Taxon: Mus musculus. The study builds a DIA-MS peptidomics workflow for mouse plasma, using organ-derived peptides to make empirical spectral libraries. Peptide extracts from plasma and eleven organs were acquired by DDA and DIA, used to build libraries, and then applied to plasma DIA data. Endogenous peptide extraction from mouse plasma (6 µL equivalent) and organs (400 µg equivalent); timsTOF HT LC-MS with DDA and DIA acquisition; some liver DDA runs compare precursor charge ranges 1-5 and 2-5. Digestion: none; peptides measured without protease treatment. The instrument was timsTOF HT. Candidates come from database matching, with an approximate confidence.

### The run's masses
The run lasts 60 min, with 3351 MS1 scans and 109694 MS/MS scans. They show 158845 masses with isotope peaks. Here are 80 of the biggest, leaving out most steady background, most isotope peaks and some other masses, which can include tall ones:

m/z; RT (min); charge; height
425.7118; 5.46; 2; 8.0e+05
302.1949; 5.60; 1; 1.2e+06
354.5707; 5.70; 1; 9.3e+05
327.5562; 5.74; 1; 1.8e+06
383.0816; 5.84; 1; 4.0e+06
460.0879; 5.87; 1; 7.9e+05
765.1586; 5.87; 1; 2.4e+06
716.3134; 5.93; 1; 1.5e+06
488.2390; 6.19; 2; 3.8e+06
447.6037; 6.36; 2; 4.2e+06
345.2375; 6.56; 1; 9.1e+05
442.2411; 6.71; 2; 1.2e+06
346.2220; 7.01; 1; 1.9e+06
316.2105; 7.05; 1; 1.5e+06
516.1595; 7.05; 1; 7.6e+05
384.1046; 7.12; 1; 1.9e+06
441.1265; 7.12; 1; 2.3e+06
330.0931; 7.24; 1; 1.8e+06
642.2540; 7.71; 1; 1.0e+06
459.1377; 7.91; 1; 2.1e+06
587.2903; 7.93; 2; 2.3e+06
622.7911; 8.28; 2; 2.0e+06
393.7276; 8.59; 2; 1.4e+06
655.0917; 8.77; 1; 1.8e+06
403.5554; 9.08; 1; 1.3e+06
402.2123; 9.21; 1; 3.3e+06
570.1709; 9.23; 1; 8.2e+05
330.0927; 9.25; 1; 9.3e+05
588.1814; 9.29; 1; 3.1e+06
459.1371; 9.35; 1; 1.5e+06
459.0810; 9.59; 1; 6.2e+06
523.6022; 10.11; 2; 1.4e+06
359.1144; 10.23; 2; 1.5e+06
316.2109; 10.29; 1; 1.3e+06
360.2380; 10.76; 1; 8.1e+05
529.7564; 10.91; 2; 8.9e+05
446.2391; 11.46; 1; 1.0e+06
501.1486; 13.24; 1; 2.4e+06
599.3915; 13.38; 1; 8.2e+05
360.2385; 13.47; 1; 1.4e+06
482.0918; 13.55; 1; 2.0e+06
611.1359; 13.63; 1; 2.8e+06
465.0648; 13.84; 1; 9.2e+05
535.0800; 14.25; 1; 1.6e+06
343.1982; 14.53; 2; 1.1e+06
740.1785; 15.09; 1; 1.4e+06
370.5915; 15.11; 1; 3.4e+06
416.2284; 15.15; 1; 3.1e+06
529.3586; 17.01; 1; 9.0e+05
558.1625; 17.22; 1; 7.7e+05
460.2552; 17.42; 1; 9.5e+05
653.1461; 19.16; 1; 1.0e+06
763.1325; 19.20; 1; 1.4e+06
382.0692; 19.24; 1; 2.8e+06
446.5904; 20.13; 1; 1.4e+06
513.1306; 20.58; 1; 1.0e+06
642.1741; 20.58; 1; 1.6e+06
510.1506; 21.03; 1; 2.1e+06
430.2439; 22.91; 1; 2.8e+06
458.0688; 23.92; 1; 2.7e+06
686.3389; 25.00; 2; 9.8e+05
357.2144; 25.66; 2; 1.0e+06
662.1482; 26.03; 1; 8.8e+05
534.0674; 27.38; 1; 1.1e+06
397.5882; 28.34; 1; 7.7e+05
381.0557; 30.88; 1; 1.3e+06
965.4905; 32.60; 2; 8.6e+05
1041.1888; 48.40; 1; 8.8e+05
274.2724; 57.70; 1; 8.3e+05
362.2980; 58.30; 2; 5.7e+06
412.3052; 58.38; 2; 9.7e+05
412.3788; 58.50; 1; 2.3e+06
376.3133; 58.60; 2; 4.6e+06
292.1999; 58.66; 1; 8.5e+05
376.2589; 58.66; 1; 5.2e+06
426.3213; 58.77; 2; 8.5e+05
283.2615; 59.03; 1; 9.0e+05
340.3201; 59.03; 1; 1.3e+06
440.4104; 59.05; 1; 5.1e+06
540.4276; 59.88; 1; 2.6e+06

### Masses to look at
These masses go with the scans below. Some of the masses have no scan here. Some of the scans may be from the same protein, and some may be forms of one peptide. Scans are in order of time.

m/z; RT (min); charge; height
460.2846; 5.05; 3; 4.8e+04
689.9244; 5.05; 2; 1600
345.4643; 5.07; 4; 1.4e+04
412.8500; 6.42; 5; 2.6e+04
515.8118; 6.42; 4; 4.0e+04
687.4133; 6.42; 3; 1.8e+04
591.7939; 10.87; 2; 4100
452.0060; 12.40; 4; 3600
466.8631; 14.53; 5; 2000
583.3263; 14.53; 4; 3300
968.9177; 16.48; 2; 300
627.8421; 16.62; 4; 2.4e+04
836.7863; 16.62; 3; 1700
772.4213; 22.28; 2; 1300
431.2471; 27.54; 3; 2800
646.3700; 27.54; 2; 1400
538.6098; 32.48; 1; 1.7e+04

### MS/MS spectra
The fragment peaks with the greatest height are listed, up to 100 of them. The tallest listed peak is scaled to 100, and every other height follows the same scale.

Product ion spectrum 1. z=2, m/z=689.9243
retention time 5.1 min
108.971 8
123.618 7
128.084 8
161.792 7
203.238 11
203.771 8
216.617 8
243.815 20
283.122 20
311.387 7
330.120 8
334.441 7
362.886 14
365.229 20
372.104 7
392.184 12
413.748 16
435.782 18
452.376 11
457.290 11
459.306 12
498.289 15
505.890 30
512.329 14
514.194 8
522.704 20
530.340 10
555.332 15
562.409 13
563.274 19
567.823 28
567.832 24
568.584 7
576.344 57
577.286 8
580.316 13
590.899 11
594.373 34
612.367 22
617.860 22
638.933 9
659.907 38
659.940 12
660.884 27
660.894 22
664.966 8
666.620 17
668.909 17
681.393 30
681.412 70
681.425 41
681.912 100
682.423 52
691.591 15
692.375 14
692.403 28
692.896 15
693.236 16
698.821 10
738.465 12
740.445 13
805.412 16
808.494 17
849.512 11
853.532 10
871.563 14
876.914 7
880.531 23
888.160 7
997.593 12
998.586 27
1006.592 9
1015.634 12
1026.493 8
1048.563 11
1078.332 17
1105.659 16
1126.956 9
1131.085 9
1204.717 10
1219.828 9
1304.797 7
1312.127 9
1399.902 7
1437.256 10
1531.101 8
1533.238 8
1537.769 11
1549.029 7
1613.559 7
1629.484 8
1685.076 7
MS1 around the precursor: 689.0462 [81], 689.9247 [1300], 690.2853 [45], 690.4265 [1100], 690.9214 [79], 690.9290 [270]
Candidate sequences:
#1 KVHGSLARAGKVR - 99%
From: Ubiquitin-like FUBI-ribosomal protein eS30 fusion protein (Fau, P62862)
Annotated peaks: 681.91 is p-17^2+i, 681.41 is p-17^2, 576.34 is y11^2, 567.83 is y11-17^2, 365.23 is b3, 435.78 is y8^2, 1105.66 is b11, 740.45 is y7-17, 459.31 is y4, 997.59 is y10-17, 849.51 is b8, 530.34 is y5, 1204.72 is b12, 853.53 is y8-17

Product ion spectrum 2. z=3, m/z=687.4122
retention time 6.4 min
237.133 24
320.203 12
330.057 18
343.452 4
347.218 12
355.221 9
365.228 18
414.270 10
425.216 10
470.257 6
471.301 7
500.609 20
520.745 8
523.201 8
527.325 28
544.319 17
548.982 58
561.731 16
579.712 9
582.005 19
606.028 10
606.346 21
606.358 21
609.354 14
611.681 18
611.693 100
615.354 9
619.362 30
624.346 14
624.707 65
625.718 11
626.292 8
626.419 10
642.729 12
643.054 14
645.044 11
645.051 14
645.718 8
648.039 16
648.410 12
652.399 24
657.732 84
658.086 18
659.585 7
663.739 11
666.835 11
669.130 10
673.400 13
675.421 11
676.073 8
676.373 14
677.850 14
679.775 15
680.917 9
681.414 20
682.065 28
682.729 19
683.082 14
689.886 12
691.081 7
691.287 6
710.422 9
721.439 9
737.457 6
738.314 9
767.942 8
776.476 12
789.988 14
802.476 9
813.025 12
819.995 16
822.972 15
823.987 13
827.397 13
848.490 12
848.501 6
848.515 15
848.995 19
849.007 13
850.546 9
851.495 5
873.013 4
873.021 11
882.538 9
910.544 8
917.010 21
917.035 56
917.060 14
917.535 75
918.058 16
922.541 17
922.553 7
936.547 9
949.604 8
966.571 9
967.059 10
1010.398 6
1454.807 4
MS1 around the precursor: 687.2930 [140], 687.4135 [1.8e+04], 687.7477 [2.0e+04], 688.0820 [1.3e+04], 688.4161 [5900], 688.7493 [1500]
Compared with scan 1, the neutral mass is about 681.38 Da heavier. Shared peaks include scan 1's b3. Shifted by that mass, divided by the ion's charge: scan 1's y8^2 to 776.48 (y15^2 here), y11^2 to 917.04 (y18^2 here).
Candidate sequences:
#1 KVHGSLARAGKVRGQTPKVA - 90%
From: Ubiquitin-like FUBI-ribosomal protein eS30 fusion protein (Fau, P62862)
Annotated peaks: 611.69 is y18^3, 917.54 is y18^2+i, 917.04 is y18^2, 606.36 is y12^2, 681.41 is p-18^3, 365.23 is b3, 544.32 is b11-18^2, 820.00 is y16^2, 676.37 is b7-17, 823.99 is b16^2, 776.48 is y15^2, 347.22 is b3-18, 675.42 is y13-18^2, 414.27 is y4, 936.55 is b18^2, 680.92 is b13^2, 966.57 is y19^2, 848.50 is y17^2

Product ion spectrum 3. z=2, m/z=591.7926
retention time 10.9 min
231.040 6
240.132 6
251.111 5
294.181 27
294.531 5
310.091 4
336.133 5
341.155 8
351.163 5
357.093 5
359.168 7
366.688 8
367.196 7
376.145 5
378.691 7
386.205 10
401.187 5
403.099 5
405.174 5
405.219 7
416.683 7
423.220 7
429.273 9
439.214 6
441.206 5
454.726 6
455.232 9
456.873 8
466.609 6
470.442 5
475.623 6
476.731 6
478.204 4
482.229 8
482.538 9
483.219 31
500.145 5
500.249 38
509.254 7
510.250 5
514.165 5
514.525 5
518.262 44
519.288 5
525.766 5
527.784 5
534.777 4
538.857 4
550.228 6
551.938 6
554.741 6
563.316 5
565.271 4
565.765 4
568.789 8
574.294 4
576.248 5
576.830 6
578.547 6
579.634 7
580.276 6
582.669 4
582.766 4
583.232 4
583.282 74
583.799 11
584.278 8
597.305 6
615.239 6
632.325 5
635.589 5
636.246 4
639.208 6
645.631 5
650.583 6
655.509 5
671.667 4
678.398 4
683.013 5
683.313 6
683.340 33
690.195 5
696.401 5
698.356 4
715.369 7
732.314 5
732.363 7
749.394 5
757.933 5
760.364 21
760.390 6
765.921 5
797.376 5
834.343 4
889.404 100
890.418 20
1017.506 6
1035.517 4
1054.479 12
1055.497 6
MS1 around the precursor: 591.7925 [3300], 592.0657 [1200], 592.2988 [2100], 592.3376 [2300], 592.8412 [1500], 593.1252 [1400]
Candidate sequences:
#1 KEQNPYEKF - 99%
From: Pituitary tumor-transforming gene 1 protein-interacting protein (Pttg1ip, Q8R143)
Annotated peaks: 889.40 is b7, 583.28 is p-17^2, 518.26 is internal PYEK, 500.25 is b4, 683.34 is y5, 483.22 is b4-17, 294.18 is y2, 760.36 is b6, 1054.48 is y8, 386.21 is b3, 482.23 is b4-18, 405.22 is y3-18, 509.25 is b8^2, 732.36 is a6, 423.22 is y3, 597.31 is b5, 240.13 is b2-18, 1017.51 is b8, 580.28 is b5-17, 797.38 is y6

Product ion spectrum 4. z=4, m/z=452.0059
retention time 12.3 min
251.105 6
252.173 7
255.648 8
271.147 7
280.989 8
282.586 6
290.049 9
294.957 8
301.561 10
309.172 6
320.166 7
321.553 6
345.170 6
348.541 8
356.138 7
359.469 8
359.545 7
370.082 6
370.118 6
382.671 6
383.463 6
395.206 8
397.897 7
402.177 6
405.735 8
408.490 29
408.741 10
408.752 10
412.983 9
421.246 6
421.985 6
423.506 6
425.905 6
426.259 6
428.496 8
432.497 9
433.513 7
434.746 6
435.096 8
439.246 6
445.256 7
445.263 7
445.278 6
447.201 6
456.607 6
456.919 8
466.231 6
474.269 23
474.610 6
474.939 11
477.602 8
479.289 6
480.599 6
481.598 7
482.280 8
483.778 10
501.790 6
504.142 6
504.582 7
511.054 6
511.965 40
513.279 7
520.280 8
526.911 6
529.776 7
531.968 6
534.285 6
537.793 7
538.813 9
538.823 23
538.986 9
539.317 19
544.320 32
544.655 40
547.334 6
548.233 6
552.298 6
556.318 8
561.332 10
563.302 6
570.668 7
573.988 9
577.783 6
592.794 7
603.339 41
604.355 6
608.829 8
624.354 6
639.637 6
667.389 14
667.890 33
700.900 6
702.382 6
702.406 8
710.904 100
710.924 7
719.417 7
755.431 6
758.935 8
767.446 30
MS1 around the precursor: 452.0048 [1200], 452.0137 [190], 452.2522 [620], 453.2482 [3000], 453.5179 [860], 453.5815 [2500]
Candidate sequences:
#1 SSPLSKELRQKYNVR - 99%
From: Large ribosomal subunit protein uL24 (Rpl26, P61255)
Annotated peaks: 710.90 is y11^2, 603.34 is y9^2, 511.97 is y12^3, 544.66 is y13^3+i, 544.32 is y13^3, 767.45 is y12^2, 408.49 is y13^4, 474.27 is y11^3, 538.82 is y8^2, 667.39 is y10^2, 408.74 is y13^4+i, 482.28 is y7^2, 758.94 is y12-17^2, 445.26 is y10^3, 359.55 is y8^3, 702.38 is y11-17^2

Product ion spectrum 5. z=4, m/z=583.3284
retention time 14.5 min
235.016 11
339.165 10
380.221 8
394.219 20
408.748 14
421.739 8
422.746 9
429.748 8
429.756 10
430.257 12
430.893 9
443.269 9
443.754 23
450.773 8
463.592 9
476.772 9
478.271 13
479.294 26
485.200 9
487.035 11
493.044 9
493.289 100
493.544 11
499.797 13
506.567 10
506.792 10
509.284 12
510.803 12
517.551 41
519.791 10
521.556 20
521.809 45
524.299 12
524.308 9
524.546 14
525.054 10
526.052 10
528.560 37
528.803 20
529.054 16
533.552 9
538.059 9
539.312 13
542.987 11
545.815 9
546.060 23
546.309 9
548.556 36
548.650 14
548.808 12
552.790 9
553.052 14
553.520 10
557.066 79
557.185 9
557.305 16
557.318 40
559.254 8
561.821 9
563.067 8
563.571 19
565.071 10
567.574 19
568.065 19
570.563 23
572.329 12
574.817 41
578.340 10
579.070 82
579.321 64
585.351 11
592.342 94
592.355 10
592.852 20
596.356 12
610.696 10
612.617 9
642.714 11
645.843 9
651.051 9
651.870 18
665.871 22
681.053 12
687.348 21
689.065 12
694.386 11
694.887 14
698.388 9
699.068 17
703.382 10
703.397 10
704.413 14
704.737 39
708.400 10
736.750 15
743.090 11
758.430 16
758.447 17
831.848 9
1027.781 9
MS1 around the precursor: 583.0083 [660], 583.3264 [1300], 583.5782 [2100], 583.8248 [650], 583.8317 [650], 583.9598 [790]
Candidate sequences:
#1 NRRFVNVVPTFGKKKGPNANS - 99%
From: Ubiquitin-like FUBI-ribosomal protein eS30 fusion protein (Fau, P62862)
Annotated peaks: 493.29 is b8^2, 592.34 is b10^2, 579.07 is p-17^4, 579.32 is p-17^4+i, 443.75 is b7^2, 665.87 is b11^2, 687.35 is y7, 394.22 is b6^2, 758.43 is b13^2, 557.31 is b4-17, 704.41 is b19^3, 548.65 is b14^3, 694.89 is b12^2+i, 642.71 is b17^3, 694.39 is b12^2, 485.20 is y5-17, 559.25 is y6

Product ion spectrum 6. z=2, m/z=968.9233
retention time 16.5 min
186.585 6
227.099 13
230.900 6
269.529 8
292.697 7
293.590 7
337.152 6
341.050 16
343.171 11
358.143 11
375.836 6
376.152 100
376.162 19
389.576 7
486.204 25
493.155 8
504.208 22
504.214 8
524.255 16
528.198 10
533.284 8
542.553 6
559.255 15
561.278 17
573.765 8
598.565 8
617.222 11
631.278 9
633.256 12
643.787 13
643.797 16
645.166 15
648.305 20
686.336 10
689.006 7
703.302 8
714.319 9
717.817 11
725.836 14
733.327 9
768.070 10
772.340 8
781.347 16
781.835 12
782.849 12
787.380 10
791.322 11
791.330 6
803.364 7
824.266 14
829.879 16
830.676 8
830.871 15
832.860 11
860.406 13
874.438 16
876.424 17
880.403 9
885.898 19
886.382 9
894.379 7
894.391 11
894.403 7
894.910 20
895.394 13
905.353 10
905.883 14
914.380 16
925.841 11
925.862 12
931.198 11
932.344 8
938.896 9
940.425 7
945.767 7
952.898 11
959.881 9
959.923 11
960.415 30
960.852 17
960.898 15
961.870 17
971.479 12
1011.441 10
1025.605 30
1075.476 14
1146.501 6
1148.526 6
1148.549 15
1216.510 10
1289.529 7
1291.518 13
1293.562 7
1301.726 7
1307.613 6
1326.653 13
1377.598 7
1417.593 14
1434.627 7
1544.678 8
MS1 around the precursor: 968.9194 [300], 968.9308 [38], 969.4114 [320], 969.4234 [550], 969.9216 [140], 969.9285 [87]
Candidate sequences:
#1 QRFESPDSQASAEQPEM - 99%
From: Vacuolar protein sorting-associated protein 26A (Vps26a, P40336)
Annotated peaks: 376.15 is y3, 960.42 is p-17^2, 486.20 is y4-18, 648.31 is b5, 885.90 is b16-17^2, 561.28 is b4, 829.88 is b15^2, 781.35 is b14^2, 1075.48 is b9, 860.41 is b7, 643.79 is b12-18^2, 633.26 is y5, 358.14 is y3-18, 791.32 is y7, 959.92 is p-18^2, 894.39 is b16^2, 1216.51 is b11-17, 631.28 is b5-17, 504.21 is y4, 772.34 is b14-18^2, 1544.68 is b14-17, 533.28 is a4, 573.77 is b10^2, 1289.53 is y12, 1146.50 is b10

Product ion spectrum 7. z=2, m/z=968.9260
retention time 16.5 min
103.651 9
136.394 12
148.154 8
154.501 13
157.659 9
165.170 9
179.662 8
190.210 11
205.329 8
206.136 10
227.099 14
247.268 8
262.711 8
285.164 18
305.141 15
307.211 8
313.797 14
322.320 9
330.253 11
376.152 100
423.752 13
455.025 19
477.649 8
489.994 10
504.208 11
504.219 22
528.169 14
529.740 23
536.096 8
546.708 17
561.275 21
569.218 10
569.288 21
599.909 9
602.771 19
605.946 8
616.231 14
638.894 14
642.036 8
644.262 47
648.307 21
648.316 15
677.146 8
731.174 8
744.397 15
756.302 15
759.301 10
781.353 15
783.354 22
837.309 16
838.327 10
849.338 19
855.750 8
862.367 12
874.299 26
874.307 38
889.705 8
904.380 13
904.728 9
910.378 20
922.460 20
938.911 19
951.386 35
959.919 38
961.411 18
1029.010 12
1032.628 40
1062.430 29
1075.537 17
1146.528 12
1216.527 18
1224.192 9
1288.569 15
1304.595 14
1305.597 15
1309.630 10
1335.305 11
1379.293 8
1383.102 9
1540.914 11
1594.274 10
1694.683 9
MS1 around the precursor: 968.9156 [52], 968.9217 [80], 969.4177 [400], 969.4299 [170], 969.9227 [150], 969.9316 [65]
Same precursor as scan 6 and at about the same time. Shared peaks include that scan's b4, b5, b14^2, y3 and y4.
Candidate sequences:
#1 QRFESPDSQASAEQPEM - 99%
From: Vacuolar protein sorting-associated protein 26A (Vps26a, P40336)
Annotated peaks: 376.15 is y3, 959.92 is p-18^2, 529.74 is b9-17^2, 561.28 is b4, 648.31 is b5, 285.16 is b2, 1216.53 is b11-17, 1305.60 is b12+i, 781.35 is b14^2, 616.23 is y5-17, 1304.60 is b12, 862.37 is y8, 1146.53 is b10, 504.21 is y4

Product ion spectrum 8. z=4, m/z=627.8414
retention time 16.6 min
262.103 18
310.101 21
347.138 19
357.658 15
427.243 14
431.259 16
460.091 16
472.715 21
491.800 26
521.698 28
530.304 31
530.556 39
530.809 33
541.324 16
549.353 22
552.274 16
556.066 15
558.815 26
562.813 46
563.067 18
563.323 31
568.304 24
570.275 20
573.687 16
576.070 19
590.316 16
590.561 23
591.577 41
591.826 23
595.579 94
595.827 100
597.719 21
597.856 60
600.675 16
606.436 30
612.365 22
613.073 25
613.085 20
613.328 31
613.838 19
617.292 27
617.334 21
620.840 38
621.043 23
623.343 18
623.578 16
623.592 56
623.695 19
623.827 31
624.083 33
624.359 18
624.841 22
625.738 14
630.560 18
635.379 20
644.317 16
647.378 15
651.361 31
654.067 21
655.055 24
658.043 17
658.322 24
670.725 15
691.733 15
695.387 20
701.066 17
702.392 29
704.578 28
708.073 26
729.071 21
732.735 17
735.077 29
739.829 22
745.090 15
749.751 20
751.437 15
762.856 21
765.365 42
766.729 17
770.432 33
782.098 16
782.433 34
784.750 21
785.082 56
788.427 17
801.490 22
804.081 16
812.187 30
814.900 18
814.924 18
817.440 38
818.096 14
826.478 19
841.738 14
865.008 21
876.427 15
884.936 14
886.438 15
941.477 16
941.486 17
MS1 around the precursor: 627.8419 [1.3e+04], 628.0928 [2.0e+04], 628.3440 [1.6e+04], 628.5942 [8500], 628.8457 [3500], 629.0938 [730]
Candidate sequences:
#1 RAAQLAIRVTNPNARLRSEENE - 90%
From: Large ribosomal subunit protein eL32 (Rpl32, P62911)
Annotated peaks: 597.86 is b11^2, 785.08 is y21^3+i, 765.37 is y13^2, 624.08 is p-17^4+2i, 623.83 is p-17^4+i, 865.01 is b16-17^2, 784.75 is y21^3, 749.75 is b20^3, 262.10 is y2, 623.34 is p-18^4, 814.90 is y14^2, 431.26 is b12^3, 552.27 is y9^2, 623.58 is p-17^4, 427.24 is b4

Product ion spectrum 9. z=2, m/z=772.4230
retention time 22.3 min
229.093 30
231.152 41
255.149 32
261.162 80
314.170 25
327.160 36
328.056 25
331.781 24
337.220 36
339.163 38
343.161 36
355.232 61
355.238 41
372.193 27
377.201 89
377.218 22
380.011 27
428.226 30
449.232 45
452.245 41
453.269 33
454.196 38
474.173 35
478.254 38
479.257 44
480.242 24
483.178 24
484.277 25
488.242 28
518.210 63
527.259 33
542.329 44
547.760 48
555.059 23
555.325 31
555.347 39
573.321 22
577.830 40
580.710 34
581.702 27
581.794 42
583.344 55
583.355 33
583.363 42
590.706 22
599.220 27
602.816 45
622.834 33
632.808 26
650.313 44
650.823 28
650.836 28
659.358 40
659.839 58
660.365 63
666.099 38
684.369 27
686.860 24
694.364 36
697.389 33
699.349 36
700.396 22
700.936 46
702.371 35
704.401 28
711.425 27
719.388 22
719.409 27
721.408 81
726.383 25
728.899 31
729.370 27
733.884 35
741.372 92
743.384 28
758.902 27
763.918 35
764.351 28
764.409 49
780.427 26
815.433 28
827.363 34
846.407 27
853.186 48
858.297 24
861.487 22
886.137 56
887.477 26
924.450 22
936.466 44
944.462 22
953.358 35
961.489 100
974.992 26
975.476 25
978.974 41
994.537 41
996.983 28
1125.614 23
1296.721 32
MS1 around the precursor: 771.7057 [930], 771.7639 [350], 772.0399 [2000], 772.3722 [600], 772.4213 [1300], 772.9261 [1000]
Candidate sequences:
#1 LLQEVNQQLTKET - 99%
From: Kinectin (Ktn1, Q61595)
Annotated peaks: 961.49 is y8, 377.20 is y3, 355.23 is b3, 583.34 is b5, 936.47 is b8-17, 555.35 is a5, 478.25 is y4, 337.22 is b3-18, 763.92 is p-17^2, 702.37 is y6-17, 697.39 is b6, 650.82 is y11-17^2, 484.28 is b4, 573.32 is y5-18, 719.39 is y6, 944.46 is y8-17

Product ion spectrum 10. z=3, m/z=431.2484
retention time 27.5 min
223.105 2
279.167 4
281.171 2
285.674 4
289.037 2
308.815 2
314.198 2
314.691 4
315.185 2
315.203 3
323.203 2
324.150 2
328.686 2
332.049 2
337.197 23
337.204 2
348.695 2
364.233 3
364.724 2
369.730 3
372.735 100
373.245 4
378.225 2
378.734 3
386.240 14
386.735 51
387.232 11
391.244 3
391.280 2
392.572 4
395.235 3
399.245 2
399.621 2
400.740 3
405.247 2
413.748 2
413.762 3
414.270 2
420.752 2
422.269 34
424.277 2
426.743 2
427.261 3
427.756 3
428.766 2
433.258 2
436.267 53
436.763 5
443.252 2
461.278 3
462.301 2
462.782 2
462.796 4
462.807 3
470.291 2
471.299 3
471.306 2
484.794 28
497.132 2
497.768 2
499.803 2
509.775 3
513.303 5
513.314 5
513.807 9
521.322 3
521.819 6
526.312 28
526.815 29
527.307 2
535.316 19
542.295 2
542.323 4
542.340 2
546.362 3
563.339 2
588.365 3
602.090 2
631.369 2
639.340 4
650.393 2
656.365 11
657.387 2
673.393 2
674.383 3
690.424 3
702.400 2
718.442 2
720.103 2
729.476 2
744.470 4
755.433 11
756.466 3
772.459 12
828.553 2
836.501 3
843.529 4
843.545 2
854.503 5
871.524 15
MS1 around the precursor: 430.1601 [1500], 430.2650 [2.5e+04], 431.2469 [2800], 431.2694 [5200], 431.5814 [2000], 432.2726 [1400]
Candidate sequences:
#1 RRFVNVVPTFG - 99%
From: Ubiquitin-like FUBI-ribosomal protein eS30 fusion protein (Fau, P62862)
Annotated peaks: 436.27 is b7^2, 386.74 is b6^2, 526.82 is b9-18^2+i, 526.31 is b9-18^2, 484.79 is b8^2, 337.20 is b5^2, 535.32 is b9^2, 871.52 is b7, 772.46 is b6, 755.43 is b6-17, 656.37 is b5-17, 854.50 is b7-17, 542.32 is b4-17, 843.53 is a7, 427.76 is b7-17^2, 427.26 is b7-18^2, 673.39 is b5, 328.69 is b5-17^2, 324.15 is y3, 378.23 is b6-17^2, 443.25 is b3-17, 223.11 is y2

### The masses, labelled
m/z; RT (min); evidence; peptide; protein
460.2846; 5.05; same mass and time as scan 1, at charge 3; KVHGSLARAGKVR; Fau
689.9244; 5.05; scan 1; KVHGSLARAGKVR; Fau
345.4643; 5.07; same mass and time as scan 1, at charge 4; KVHGSLARAGKVR; Fau
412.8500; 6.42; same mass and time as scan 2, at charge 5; KVHGSLARAGKVRGQTPKVA; Fau
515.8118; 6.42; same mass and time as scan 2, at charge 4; KVHGSLARAGKVRGQTPKVA; Fau
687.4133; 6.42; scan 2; KVHGSLARAGKVRGQTPKVA; Fau
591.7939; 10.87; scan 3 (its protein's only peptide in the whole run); KEQNPYEKF; Pttg1ip (rests on one peptide)
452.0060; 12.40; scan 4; SSPLSKELRQKYNVR; Rpl26
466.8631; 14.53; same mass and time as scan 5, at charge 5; NRRFVNVVPTFGKKKGPNANS; Fau
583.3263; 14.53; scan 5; NRRFVNVVPTFGKKKGPNANS; Fau
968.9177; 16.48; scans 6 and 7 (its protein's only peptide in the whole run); QRFESPDSQASAEQPEM; Vps26a (rests on one peptide)
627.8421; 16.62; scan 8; RAAQLAIRVTNPNARLRSEENE; Rpl32
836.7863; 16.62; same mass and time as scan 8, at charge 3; RAAQLAIRVTNPNARLRSEENE; Rpl32
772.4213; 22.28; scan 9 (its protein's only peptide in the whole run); LLQEVNQQLTKET; Ktn1 (rests on one peptide)
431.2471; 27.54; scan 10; RRFVNVVPTFG; Fau
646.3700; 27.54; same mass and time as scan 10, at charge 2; RRFVNVVPTFG; Fau
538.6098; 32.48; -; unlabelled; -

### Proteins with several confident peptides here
- Scans 1, 2, 5 and 10: 4 peptides of Ubiquitin-like FUBI-ribosomal protein eS30 fusion protein (Fau, P62862). These scans cover residues 75-94 and 113-133 of its 133 residues.